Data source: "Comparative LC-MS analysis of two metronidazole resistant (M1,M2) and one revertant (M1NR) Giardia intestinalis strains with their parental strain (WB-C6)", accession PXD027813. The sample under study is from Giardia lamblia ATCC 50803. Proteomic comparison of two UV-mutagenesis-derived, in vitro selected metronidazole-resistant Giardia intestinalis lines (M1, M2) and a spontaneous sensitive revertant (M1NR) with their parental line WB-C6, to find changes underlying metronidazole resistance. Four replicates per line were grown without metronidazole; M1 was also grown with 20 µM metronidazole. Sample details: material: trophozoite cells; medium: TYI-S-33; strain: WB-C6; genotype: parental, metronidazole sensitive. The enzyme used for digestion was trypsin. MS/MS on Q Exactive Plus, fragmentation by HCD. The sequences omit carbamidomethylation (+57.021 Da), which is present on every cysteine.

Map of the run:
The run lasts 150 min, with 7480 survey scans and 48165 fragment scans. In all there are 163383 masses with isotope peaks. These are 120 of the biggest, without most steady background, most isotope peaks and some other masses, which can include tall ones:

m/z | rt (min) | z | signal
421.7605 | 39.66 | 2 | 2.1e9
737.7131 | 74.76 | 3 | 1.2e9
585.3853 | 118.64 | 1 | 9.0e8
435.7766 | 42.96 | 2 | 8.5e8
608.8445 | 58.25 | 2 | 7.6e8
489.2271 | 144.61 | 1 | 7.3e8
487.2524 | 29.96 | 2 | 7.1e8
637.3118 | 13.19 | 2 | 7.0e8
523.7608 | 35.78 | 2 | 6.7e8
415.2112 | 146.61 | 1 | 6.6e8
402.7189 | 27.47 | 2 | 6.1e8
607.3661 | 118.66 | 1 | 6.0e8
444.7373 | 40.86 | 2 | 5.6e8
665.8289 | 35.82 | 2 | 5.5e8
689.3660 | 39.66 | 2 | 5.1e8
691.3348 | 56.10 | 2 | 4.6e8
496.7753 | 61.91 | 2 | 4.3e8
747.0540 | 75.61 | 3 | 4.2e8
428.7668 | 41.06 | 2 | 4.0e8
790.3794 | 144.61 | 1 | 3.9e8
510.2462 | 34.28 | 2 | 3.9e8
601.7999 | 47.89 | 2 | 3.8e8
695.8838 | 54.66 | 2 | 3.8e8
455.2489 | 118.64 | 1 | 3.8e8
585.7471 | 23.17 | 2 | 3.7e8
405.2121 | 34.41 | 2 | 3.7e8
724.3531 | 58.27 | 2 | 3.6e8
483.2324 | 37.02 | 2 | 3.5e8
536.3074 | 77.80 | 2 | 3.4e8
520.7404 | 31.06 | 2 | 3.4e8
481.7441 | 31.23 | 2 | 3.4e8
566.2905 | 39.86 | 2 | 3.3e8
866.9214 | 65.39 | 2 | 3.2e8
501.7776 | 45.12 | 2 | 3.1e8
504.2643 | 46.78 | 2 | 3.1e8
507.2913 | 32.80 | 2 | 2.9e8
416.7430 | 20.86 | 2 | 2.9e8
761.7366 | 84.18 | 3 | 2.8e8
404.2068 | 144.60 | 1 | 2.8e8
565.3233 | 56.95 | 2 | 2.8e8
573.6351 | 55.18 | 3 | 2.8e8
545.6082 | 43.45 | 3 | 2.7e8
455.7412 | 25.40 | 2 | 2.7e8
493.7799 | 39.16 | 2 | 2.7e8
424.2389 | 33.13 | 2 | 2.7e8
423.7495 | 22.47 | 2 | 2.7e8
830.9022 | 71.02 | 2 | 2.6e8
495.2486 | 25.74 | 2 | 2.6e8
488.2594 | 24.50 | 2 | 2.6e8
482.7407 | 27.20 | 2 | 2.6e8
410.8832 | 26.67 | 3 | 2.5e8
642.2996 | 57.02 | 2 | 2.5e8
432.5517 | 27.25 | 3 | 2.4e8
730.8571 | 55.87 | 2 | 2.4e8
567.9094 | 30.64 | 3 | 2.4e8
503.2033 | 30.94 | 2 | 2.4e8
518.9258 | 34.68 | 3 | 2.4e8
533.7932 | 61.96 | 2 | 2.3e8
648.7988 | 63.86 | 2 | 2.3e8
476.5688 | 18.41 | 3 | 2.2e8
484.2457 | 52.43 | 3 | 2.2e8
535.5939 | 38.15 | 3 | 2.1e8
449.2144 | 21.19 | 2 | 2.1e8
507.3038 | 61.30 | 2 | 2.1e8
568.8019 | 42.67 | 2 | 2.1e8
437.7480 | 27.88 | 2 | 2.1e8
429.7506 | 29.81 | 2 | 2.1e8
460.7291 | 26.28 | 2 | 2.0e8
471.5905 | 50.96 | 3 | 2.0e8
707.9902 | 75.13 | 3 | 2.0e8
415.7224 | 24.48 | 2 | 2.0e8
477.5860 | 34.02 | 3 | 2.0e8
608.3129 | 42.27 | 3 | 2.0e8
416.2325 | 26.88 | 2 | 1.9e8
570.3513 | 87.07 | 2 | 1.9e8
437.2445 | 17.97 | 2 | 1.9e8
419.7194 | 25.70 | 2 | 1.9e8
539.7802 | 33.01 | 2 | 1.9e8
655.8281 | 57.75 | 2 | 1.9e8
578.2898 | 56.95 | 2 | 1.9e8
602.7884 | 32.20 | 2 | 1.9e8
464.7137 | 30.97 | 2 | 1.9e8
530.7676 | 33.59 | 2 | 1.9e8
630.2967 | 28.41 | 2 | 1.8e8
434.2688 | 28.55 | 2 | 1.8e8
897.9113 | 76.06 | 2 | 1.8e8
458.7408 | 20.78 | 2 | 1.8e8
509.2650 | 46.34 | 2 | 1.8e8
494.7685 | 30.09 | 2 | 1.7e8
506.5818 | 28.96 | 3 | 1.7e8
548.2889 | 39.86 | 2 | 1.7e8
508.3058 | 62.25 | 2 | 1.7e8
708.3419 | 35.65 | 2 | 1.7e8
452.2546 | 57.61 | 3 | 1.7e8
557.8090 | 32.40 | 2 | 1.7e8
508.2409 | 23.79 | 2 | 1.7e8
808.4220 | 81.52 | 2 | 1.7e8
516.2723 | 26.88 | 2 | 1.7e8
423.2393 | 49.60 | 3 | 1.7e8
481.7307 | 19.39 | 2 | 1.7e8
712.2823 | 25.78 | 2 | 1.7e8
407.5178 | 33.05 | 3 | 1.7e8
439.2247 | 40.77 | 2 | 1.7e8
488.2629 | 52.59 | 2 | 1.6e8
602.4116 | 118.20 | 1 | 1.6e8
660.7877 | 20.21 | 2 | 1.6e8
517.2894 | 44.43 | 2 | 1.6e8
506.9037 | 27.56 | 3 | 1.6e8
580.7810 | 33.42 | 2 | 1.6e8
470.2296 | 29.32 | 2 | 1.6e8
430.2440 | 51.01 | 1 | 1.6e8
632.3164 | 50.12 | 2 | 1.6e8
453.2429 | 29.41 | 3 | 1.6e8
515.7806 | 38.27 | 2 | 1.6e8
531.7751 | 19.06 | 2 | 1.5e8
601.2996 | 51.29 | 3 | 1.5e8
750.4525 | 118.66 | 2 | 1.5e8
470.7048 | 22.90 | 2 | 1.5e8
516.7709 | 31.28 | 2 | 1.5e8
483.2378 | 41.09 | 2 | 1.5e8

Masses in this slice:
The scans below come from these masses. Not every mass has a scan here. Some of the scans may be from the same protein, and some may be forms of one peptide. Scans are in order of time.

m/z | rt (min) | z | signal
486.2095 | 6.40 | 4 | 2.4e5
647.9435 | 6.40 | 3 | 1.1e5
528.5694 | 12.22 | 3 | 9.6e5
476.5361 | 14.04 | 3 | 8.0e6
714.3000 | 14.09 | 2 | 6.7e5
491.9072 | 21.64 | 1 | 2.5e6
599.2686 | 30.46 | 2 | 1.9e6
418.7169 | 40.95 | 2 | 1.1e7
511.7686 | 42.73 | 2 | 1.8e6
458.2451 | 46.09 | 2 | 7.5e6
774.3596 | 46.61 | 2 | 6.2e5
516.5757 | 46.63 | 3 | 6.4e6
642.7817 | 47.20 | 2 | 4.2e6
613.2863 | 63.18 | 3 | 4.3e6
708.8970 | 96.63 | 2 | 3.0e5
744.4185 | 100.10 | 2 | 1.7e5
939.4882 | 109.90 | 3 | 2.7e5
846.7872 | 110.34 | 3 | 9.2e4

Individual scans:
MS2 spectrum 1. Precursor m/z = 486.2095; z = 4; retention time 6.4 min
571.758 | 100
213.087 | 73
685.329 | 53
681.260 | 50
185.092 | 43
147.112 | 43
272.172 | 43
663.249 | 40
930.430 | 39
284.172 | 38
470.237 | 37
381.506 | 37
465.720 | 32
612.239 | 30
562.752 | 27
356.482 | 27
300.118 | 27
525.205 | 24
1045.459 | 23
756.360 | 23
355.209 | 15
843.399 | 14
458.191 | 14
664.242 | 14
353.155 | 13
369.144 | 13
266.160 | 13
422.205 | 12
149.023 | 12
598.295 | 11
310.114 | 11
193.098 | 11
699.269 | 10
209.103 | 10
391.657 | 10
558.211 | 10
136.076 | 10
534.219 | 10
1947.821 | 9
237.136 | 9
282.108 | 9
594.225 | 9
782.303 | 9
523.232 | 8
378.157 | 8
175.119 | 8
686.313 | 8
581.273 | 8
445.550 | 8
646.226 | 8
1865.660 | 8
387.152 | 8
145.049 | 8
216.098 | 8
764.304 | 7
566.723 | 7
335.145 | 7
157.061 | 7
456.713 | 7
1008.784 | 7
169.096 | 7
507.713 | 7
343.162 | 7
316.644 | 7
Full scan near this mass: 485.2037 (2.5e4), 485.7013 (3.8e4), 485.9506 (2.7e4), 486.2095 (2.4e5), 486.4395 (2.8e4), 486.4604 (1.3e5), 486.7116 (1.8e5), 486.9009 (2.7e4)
Interpretation: NTHGDSSTPDSSASQDAHK [0.99]
Protein: Ankyrin repeat protein 1 (GL50803_0016326, A0A644F271)
Peak labels:
147.112,y1
185.092,int PD-CO
209.103,int AH
213.087,int PD
216.098,b2
266.160,y2-H2O
282.108,int PDS-H2O
284.172,y2
300.118,int PDS
310.114,int HGD
335.145,b3-H2O
343.162,y6²⁺
353.155,b3
355.209,y3
381.506,y11³⁺
387.152,int PDSS
391.657,b8-H2O²⁺
422.205,y8²⁺
456.713,y9-H2O²⁺
458.191,int PDSSA
465.720,y9²⁺
470.237,y4
523.232,y10²⁺
525.205,b5
562.752,y11-H2O²⁺
571.758,y11²⁺
581.273,y5-NH3
594.225,b6-H2O
598.295,y5
612.239,b6
681.260,b7-H2O
685.329,y6
699.269,b7
756.360,y7
782.303,b8-H2O
843.399,y8
930.430,y9
1045.459,y10

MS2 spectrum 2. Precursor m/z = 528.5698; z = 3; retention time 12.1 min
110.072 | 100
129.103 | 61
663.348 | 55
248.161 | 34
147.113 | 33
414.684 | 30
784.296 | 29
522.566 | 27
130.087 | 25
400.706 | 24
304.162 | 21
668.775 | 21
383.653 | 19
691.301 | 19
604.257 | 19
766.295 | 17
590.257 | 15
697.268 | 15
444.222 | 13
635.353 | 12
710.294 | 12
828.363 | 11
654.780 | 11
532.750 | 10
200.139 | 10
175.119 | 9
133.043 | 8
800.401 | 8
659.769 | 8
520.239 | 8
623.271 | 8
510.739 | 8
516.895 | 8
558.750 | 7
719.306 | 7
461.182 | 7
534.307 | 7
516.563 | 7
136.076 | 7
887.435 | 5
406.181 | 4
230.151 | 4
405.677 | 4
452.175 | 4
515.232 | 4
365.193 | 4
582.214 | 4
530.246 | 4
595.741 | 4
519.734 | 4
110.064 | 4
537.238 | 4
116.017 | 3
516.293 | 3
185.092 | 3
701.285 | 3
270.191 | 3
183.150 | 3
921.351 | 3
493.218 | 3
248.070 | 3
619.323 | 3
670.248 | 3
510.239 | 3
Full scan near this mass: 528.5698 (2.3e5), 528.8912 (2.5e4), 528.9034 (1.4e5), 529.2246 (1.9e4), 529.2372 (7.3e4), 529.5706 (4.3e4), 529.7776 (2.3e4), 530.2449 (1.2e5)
Interpretation: RLYTEHSCCETK [0.99]
Protein: Uncharacterized protein (GL50803_003538, A8BY35)
Peak labels:
110.072,imm. H
129.103,y1-H2O
130.087,y1-NH3
133.043,imm. C(cam)
136.076,imm. Y
147.113,y1
230.151,y2-H2O
248.070,int SC
248.161,y2
270.191,b2
383.653,y6-H2O²⁺
400.706,b6²⁺
444.222,b7²⁺
452.175,y7-H2O²⁺
461.182,y7²⁺
515.232,b8-H2O²⁺
516.293,b4-H2O
522.566,prec-H2O³⁺
534.307,b4
537.238,y4
595.741,b9-NH3²⁺
604.257,b9²⁺
635.353,a5
659.769,b10-H2O²⁺
663.348,b5
668.775,b10²⁺
697.268,y5
710.294,b11-H2O²⁺
719.306,b11²⁺
766.295,y6-H2O
784.296,y6
800.401,b6
887.435,b7
921.351,y7

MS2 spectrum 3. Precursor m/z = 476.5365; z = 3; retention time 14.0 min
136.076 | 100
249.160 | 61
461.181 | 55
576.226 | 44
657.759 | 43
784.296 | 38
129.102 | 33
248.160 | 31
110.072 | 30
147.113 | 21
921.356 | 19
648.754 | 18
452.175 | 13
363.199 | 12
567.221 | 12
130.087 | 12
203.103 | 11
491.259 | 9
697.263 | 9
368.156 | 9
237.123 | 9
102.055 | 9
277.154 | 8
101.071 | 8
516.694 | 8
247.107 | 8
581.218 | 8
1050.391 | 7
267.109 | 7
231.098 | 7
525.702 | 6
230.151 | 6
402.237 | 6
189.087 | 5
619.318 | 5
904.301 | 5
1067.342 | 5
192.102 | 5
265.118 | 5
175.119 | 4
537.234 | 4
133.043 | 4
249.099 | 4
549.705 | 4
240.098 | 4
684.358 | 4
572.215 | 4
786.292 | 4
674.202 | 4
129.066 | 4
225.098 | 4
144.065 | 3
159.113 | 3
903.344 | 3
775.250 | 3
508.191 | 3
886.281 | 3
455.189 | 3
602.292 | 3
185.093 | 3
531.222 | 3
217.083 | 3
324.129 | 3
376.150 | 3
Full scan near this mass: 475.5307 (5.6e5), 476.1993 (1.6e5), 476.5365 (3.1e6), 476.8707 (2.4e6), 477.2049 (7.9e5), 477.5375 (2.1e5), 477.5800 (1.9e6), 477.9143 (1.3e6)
Compared with scan 2, this peptide measures about 156.10 Da lighter. Recurring here: that scan's y1, y2, y4, y5, y6, y7 and y7²⁺.
Interpretation: LYTEHSCCETK [0.99]
Protein: Uncharacterized protein (GL50803_003538, A8BY35)
Peak labels:
102.055,imm. E
110.072,imm. H
129.102,y1-H2O
130.087,y1-NH3
133.043,imm. C(cam)
136.076,imm. Y
147.113,y1
203.103,int TE-CO
225.098,int HS
230.151,y2-H2O
231.098,int TE
237.123,int YT-CO
247.107,int YT-H2O
248.160,y2
249.099,int EH-H2O
249.160,a2
265.118,int YT
267.109,int EH
277.154,b2
368.156,int TEH
452.175,y7-H2O²⁺
455.189,int TEHS
461.181,y7²⁺
516.694,y8-H2O²⁺
525.702,y8²⁺
531.222,int YTEH
537.234,y4
567.221,y9-H2O²⁺
576.226,y9²⁺
648.754,y10-H2O²⁺
657.759,y10²⁺
697.263,y5
784.296,y6
903.344,y7-H2O
921.356,y7
1050.391,y8

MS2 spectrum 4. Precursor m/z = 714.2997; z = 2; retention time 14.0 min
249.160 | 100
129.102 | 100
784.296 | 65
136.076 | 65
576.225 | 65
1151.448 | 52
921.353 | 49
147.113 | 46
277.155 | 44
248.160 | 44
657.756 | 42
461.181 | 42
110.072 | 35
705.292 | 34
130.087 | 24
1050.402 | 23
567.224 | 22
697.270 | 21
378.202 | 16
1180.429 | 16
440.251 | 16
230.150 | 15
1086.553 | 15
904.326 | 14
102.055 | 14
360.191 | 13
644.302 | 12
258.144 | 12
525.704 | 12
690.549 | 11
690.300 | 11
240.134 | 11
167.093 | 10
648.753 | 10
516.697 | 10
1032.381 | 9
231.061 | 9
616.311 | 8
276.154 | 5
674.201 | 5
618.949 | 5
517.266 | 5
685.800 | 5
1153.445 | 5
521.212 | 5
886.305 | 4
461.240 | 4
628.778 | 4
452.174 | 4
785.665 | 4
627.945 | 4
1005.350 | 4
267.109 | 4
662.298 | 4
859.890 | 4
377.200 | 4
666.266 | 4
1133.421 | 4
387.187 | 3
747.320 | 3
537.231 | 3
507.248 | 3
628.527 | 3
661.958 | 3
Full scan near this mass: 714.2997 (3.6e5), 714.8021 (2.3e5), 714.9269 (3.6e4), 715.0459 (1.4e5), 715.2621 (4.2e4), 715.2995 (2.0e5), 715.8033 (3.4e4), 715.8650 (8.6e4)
The same neutral mass as scan 3, in a different charge state and at about the same time. Shared peaks include scan 3's y5, y6, y7, y7²⁺, y8, y8²⁺, y9²⁺ and y10²⁺.
Interpretation: LYTEHSCCETK [0.99]
Protein: Uncharacterized protein (GL50803_003538, A8BY35)
Peak labels:
102.055,imm. E
110.072,imm. H
129.102,y1-H2O
130.087,y1-NH3
136.076,imm. Y
147.113,y1
230.150,y2-H2O
248.160,y2
249.160,a2
267.109,int EH
277.155,b2
360.191,b3-H2O
377.200,y3
378.202,b3
452.174,y7-H2O²⁺
461.181,y7²⁺
507.248,b4
516.697,y8-H2O²⁺
525.704,y8²⁺
537.231,y4
567.224,y9-H2O²⁺
576.225,y9²⁺
616.311,a5
644.302,b5
648.753,y10-H2O²⁺
657.756,y10²⁺
697.270,y5
705.292,prec-H2O²⁺
784.296,y6
904.326,y7-NH3
921.353,y7
1032.381,y8-H2O
1050.402,y8
1133.421,y9-H2O
1151.448,y9
1180.429,b9

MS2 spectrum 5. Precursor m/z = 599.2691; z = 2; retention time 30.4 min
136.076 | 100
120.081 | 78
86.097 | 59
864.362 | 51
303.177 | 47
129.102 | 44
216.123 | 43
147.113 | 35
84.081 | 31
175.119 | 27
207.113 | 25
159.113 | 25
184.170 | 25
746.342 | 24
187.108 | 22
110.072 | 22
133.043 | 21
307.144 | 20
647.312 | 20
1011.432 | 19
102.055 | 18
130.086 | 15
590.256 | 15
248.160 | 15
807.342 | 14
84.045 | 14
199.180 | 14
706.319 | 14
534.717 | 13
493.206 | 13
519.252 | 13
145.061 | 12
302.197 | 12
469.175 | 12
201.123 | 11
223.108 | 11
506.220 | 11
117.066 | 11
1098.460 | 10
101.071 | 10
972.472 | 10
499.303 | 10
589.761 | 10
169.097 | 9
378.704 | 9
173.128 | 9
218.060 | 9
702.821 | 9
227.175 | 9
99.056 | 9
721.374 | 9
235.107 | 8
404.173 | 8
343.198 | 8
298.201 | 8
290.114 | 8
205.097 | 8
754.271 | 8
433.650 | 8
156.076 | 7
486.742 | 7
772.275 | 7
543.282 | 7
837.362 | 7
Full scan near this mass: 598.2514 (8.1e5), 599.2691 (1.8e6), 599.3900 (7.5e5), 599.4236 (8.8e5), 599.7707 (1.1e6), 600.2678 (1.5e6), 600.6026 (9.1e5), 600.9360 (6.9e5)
Interpretation: VSFGCQTDQR [0.99]
Protein: Ankyrin repeat protein 1 (GL50803_0016326, A0A644F271)
Peak labels:
84.045,imm. Q-NH3
101.071,imm. Q
120.081,imm. F
133.043,imm. C(cam)
159.113,a2
169.097,b2-H2O
175.119,y1
187.108,b2
303.177,y2
404.173,y6²⁺
506.220,y8²⁺
519.252,y4
647.312,y5
807.342,y6
864.362,y7
1011.432,y8
1098.460,y9

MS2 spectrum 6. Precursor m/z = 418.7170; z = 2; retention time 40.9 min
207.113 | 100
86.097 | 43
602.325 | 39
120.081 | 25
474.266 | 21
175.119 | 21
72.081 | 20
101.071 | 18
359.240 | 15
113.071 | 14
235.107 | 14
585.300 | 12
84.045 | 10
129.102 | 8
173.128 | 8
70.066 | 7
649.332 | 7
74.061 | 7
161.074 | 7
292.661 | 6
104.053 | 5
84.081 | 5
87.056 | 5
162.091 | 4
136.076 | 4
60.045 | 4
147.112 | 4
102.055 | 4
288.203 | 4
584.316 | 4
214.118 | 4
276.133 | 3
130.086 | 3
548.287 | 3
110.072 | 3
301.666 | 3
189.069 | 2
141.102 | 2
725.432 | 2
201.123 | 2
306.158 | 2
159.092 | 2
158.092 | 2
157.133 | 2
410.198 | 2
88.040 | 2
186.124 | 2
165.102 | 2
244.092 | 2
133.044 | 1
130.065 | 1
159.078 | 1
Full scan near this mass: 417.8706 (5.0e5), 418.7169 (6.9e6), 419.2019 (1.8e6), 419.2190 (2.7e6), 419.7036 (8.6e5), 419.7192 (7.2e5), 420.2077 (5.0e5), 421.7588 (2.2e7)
Interpretation: SFQDALR [0.99]
Protein: Uncharacterized protein (GL50803_003538, A8BY35)
Peak labels:
60.045,a1
84.045,imm. Q-NH3
86.097,imm. L/I
88.040,imm. D
101.071,imm. Q
120.081,imm. F
158.092,y1-NH3
175.119,y1
207.113,a2
235.107,b2
244.092,int QD
276.133,int FQ
288.203,y2
292.661,y5-H2O²⁺
301.666,y5²⁺
359.240,y3
410.198,prec-NH3²⁺
474.266,y4
584.316,y5-H2O
585.300,y5-NH3
602.325,y5

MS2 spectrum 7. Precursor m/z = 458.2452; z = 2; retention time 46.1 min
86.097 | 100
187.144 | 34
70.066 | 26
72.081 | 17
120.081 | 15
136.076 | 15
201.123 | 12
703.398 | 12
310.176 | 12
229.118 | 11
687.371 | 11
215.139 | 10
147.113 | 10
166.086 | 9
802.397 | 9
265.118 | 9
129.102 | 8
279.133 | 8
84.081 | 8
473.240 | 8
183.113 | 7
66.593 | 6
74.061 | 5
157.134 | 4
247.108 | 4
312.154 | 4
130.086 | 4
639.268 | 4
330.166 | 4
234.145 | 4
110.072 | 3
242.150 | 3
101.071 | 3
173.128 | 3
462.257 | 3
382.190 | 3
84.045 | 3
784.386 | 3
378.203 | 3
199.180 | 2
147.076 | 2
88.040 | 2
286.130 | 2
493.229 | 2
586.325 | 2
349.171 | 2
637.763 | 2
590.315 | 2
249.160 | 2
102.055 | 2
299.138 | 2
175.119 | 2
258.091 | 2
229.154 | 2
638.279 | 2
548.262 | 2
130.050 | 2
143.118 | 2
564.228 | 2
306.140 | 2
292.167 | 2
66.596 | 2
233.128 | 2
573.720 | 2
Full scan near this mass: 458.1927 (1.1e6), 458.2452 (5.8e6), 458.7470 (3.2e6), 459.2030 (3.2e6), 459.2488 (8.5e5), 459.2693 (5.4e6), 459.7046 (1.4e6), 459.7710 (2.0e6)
Interpretation: LDTLYYK [0.99]
Protein: Leucine-rich repeat protein (GL50803_004039, E2RU25)
Peak labels:
74.061,imm. T
84.081,imm. K-NH3
86.097,imm. L/I
88.040,imm. D
129.102,y1-H2O
130.086,y1-NH3
136.076,imm. Y
147.113,y1
187.144,int TL-CO
201.123,a2
215.139,int TL
229.118,b2
292.167,y2-H2O
310.176,y2
312.154,b3-H2O
330.166,b3
378.203,int TLY
473.240,y3
493.229,int DTLY
586.325,y4
687.371,y5
784.386,y6-H2O
802.397,y6

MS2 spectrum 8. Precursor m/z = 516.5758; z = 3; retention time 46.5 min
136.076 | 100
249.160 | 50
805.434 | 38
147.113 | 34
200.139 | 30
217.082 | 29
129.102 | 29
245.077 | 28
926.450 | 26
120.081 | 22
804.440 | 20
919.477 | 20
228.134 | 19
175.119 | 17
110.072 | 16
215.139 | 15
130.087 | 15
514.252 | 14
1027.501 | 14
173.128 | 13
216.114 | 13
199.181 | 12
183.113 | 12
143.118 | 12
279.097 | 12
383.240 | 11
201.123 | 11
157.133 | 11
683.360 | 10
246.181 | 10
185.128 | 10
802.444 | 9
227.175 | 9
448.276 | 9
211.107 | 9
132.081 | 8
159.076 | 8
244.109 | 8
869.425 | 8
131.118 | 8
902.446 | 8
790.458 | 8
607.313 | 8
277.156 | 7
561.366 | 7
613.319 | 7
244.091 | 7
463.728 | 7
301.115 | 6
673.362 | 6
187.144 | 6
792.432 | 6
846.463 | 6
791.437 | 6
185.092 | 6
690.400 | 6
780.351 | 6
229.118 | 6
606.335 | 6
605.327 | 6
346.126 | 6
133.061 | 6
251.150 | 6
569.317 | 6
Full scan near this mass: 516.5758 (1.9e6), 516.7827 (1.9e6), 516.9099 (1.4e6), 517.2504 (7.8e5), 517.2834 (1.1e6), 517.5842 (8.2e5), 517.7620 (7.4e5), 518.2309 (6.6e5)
Interpretation: LYDETGGENWHVK [0.99]
Protein: Leucine-rich repeat protein (GL50803_004039, E2RU25)
Peak labels:
110.072,imm. H
129.102,y1-H2O
130.087,y1-NH3
136.076,imm. Y
147.113,y1
244.091,int GGE
246.181,y2
249.160,a2
277.156,b2
301.115,int GEN
346.126,int DET
383.240,y3
463.728,y8²⁺
514.252,y9²⁺
569.317,y4
683.360,y5
869.425,y7
926.450,y8
1027.501,y9
Another precursor seems to contribute: LNDELSTLK/2 at m/z 516.78, with b2 228.134, y4 448.276, y6 690.400, y7 805.434, y8 919.477

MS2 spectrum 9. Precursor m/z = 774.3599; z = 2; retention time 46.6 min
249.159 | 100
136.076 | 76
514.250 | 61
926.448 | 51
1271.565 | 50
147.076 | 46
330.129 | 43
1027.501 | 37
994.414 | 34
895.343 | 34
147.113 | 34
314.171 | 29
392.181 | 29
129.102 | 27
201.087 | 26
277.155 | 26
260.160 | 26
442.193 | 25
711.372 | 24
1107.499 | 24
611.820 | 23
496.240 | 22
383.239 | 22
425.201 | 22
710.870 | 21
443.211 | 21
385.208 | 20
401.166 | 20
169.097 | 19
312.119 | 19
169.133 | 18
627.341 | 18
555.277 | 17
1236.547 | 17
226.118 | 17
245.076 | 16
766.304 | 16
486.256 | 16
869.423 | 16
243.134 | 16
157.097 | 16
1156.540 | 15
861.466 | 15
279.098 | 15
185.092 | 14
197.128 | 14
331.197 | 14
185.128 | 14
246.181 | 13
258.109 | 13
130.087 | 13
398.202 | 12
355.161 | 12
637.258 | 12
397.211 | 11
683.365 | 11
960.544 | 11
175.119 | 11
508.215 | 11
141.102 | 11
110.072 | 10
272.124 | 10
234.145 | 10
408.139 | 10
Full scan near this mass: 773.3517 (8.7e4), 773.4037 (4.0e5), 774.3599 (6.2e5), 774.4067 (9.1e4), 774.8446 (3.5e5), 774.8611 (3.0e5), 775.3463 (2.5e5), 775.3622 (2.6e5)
Same neutral mass as scan 8, in a different charge state and at about the same time. Shared peaks include that scan's y1, y2, y3, y5, y7, y8, y9 and y9²⁺.
Interpretation: LYDETGGENWHVK [0.99]
Protein: Leucine-rich repeat protein (GL50803_004039, E2RU25)
Peak labels:
110.072,imm. H
129.102,y1-H2O
130.087,y1-NH3
136.076,imm. Y
147.113,y1
246.181,y2
249.159,a2
277.155,b2
383.239,y3
392.181,b3
408.139,int YDE
514.250,y9²⁺
683.365,y5
869.423,y7
926.448,y8
1027.501,y9
1156.540,y10
1271.565,y11
Another precursor seems to contribute: SPQELVEEESNCK/2 at m/z 774.85, with b2 185.092, b4 442.193, y4 508.215, b5 555.277, y5 637.258, y6 766.304, y7 895.343, y8 994.414, y9 1107.499, y10 1236.547

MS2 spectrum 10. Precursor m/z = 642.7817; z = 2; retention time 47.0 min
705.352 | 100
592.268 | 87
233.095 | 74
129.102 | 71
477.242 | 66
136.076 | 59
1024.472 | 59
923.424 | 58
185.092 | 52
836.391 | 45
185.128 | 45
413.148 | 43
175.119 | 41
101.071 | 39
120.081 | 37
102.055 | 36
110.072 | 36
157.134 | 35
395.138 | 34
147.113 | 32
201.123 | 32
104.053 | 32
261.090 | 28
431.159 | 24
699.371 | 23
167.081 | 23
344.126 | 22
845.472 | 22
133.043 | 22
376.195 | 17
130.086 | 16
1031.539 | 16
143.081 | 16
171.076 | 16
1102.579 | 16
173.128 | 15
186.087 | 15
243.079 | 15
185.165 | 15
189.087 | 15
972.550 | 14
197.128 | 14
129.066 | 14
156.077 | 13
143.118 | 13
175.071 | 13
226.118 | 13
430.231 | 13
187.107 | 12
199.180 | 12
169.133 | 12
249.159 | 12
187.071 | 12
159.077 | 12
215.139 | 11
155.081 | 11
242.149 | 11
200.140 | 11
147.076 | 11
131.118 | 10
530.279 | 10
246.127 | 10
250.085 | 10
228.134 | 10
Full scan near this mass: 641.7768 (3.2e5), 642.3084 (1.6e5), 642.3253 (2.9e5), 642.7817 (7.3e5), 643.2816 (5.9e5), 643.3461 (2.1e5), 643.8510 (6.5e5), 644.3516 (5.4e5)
Interpretation: EMTSMLDTSNR [0.99]
Protein: Uncharacterized protein (GL50803_003538, A8BY35)
Peak labels:
102.055,a1
104.053,imm. M
171.076,int TS-H2O
175.119,y1
189.087,int TS
233.095,a2
243.079,b2-H2O
261.090,b2
344.126,b3-H2O
376.195,y3
431.159,b4-H2O
477.242,y4
592.268,y5
705.352,y6
836.391,y7
923.424,y8
1024.472,y9

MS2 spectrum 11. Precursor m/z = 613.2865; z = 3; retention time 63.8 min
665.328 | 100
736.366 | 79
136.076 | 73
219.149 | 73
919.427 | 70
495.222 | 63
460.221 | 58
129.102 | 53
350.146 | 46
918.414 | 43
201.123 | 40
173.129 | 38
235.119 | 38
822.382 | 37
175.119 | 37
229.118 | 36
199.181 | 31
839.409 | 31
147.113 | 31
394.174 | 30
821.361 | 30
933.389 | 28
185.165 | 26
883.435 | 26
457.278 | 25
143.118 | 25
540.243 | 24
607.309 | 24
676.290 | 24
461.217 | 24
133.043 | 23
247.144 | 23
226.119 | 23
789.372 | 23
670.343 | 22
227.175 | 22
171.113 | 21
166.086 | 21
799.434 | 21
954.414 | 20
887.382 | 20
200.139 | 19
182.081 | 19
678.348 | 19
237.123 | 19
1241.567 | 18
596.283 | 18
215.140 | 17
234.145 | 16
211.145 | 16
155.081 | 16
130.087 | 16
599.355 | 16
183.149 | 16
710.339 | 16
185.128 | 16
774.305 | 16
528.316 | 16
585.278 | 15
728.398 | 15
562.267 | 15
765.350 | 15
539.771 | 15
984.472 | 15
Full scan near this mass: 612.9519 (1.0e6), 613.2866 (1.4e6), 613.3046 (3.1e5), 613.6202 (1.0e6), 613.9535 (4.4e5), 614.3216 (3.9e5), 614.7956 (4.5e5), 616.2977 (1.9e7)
Interpretation: VFPHDPCTFAGITCSK with an M+1 precursor [0.99]
Protein: Leucine-rich repeat protein (GL50803_004039, E2RU25)
Peak labels:
129.102,y1-H2O
130.087,y1-NH3
133.043,imm. C(cam)
147.113,y1
219.149,a2
234.145,y2
247.144,b2
350.146,int PHD
394.174,y3
495.222,y4
596.283,b5
665.328,y6
736.366,y7
883.435,y8
954.414,b8
1241.567,y11

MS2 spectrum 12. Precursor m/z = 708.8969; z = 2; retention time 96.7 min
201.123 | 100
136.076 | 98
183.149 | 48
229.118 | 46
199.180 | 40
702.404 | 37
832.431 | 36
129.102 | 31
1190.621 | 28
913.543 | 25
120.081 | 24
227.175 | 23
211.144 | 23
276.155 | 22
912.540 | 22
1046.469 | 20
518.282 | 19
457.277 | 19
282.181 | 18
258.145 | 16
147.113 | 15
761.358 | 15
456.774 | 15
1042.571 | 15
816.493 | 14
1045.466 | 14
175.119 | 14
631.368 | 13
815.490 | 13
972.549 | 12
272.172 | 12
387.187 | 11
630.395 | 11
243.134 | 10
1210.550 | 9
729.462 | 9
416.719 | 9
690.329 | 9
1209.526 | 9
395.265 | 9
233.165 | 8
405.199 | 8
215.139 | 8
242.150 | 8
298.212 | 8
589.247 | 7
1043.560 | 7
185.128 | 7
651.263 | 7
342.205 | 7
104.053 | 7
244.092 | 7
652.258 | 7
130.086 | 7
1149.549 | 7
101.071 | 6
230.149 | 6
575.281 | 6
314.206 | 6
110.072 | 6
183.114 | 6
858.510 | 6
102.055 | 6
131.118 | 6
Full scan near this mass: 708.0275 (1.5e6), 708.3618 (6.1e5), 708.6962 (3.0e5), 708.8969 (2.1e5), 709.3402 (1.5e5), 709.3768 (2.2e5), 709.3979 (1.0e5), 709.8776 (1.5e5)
Interpretation: ILSMNEVTQLLR [0.90]
Protein: Ankyrin repeat protein 1 (GL50803_0016326, A0A644F271)
Peak labels:
101.071,imm. Q
102.055,imm. E
104.053,imm. M
175.119,y1
199.180,a2
227.175,b2
314.206,b3
630.395,y5
729.462,y6
858.510,y7
972.549,y8
1190.621,y10

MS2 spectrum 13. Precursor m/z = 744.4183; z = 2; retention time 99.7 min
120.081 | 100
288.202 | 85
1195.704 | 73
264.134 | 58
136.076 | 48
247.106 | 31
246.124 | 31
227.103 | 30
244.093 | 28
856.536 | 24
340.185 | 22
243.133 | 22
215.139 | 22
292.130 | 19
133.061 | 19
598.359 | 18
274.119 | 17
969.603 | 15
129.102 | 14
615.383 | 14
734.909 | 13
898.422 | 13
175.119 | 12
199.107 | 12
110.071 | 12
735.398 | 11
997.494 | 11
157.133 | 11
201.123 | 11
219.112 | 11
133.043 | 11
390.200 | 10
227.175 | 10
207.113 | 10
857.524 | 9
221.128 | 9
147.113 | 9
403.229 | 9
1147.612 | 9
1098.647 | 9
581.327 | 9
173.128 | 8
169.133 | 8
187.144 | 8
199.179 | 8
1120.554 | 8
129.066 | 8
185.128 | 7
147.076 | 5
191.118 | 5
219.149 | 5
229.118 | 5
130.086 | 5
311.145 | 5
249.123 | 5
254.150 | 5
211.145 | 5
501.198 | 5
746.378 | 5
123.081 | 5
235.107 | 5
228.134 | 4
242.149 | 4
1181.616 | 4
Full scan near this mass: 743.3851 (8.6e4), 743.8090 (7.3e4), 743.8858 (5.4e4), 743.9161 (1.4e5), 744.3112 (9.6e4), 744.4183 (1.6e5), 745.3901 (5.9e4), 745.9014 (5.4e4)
Interpretation: QYPELLQIVDIR with an M+1 precursor [0.99]
Protein: Leucine-rich repeat protein (GL50803_004039, E2RU25)
Peak labels:
136.076,imm. Y
175.119,y1
199.107,int PE-CO
199.179,int LL-CO
201.123,int DI-CO
215.139,int EL-CO
227.103,int PE
227.175,int LL
229.118,int DI
242.149,int LQ
243.133,int EL
264.134,a2
274.119,b2-H2O
288.202,y2
292.130,b2
340.185,int PEL
403.229,y3
501.198,b4-NH3
581.327,int PELLQ
598.359,y10²⁺
615.383,y5
734.909,prec-H2O²⁺
735.398,prec-NH3²⁺
856.536,y7
969.603,y8
1098.647,y9
1181.616,b10-H2O
1195.704,y10

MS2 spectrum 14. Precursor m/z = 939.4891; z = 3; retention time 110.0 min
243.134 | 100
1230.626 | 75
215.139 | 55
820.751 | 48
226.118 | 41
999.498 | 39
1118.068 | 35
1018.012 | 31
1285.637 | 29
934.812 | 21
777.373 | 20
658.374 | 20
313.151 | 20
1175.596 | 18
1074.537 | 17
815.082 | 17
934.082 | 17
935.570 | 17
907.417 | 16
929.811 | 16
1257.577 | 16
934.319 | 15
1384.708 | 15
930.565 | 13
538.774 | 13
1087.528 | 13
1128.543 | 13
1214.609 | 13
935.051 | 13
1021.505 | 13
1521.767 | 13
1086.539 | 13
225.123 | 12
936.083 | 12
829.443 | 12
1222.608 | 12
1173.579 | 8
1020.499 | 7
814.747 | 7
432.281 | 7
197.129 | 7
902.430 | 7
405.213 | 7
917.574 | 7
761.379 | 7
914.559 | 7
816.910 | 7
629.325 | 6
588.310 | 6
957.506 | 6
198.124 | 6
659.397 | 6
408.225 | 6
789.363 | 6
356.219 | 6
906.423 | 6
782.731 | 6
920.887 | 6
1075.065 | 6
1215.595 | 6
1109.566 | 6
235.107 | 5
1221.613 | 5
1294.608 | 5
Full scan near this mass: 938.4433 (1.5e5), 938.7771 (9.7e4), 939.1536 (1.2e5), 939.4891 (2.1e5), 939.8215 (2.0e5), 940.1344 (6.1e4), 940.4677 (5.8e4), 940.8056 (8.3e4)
Interpretation: ELLPQSIADDVLHVAQEQGNPETLAK with an M+1 precursor [0.99]
Protein: Ankyrin repeat protein 1 (GL50803_0016326, A0A644F271)
Peak labels:
198.124,int PQ-CO
215.139,a2
225.123,b2-H2O
226.118,int PQ
243.134,b2
313.151,int PQS
356.219,b3
432.281,y4
658.374,y6
761.379,y14²⁺
820.751,y23³⁺
829.443,y8
957.506,y9
1018.012,y19²⁺
1074.537,y20²⁺
1086.539,y10
1109.566,y21-NH3²⁺
1118.068,y21²⁺
1173.579,y22-NH3²⁺
1214.609,y11
1221.613,y23-H2O²⁺
1230.626,y23²⁺
1285.637,y12
1384.708,y13
1521.767,y14

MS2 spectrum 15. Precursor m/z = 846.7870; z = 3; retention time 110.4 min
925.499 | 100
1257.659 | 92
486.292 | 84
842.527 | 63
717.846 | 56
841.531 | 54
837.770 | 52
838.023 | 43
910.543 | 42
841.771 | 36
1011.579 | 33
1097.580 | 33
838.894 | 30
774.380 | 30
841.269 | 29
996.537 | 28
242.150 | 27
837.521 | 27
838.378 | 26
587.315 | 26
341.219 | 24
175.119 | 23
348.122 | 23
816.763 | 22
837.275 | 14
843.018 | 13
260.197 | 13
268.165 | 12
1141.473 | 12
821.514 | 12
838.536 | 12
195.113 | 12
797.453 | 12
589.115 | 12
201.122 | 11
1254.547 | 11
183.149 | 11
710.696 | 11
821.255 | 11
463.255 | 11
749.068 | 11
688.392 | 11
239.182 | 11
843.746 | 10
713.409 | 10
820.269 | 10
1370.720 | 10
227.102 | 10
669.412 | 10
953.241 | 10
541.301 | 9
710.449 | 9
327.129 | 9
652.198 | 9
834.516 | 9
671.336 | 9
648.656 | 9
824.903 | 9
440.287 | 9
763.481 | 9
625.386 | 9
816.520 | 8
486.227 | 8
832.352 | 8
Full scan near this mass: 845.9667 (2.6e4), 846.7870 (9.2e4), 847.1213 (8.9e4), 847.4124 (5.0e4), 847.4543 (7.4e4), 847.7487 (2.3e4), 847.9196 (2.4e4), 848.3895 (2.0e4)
Interpretation: (ac)-SSTLRPLLTMDLATAPDNIPELK [0.99]
Protein: Uncharacterized protein (GL50803_003538, A8BY35)
Peak labels:
260.197,y2
327.129,int PDN
348.122,int TMD
463.255,y8²⁺
486.292,y4
587.315,b5
713.409,y6
797.453,b7
910.543,b8
925.499,y8
996.537,y9
1011.579,b9
1097.580,y10
1257.659,b11
1370.720,b12

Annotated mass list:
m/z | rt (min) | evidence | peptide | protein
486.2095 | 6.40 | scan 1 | NTHGDSSTPDSSASQDAHK | Ankyrin repeat protein 1 (A0A644F271)
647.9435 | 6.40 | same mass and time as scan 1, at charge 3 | NTHGDSSTPDSSASQDAHK | Ankyrin repeat protein 1 (A0A644F271)
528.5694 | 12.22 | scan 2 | RLYTEHSCCETK | Uncharacterized protein (A8BY35)
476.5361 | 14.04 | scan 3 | LYTEHSCCETK | Uncharacterized protein (A8BY35)
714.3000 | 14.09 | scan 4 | LYTEHSCCETK | Uncharacterized protein (A8BY35)
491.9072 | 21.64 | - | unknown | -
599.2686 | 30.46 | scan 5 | VSFGCQTDQR | Ankyrin repeat protein 1 (A0A644F271)
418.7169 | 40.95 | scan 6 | SFQDALR | Uncharacterized protein (A8BY35)
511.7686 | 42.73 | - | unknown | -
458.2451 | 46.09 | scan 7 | LDTLYYK | Leucine-rich repeat protein (E2RU25)
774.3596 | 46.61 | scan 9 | LYDETGGENWHVK | Leucine-rich repeat protein (E2RU25)
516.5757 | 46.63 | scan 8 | LYDETGGENWHVK | Leucine-rich repeat protein (E2RU25)
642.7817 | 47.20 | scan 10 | EMTSMLDTSNR | Uncharacterized protein (A8BY35)
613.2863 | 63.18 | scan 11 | VFPHDPCTFAGITCSK with an M+1 precursor | Leucine-rich repeat protein (E2RU25)
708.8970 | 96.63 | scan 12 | ILSMNEVTQLLR | Ankyrin repeat protein 1 (A0A644F271)
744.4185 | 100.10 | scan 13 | QYPELLQIVDIR with an M+1 precursor | Leucine-rich repeat protein (E2RU25)
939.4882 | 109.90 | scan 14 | ELLPQSIADDVLHVAQEQGNPETLAK with an M+1 precursor | Ankyrin repeat protein 1 (A0A644F271)
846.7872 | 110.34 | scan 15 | (ac)-SSTLRPLLTMDLATAPDNIPELK | Uncharacterized protein (A8BY35)

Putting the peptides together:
- Scans 1, 5, 12 and 14: 4 peptides of Ankyrin repeat protein 1 (GL50803_0016326, A0A644F271). These scans cover residues 93-118, 211-232 and 509-527 of its 728 residues.
- Scans 2, 3, 4, 6, 10 and 15: 5 peptides of Uncharacterized protein (GL50803_003538, A8BY35). These scans cover residues 2-24, 29-47 and 50-60 of its 284 residues.
- Scans 7, 8, 9, 11 and 13: 4 peptides of Leucine-rich repeat protein (GL50803_004039, E2RU25). These scans cover residues 28-40, 50-65, 114-120 and 525-536 of its 695 residues.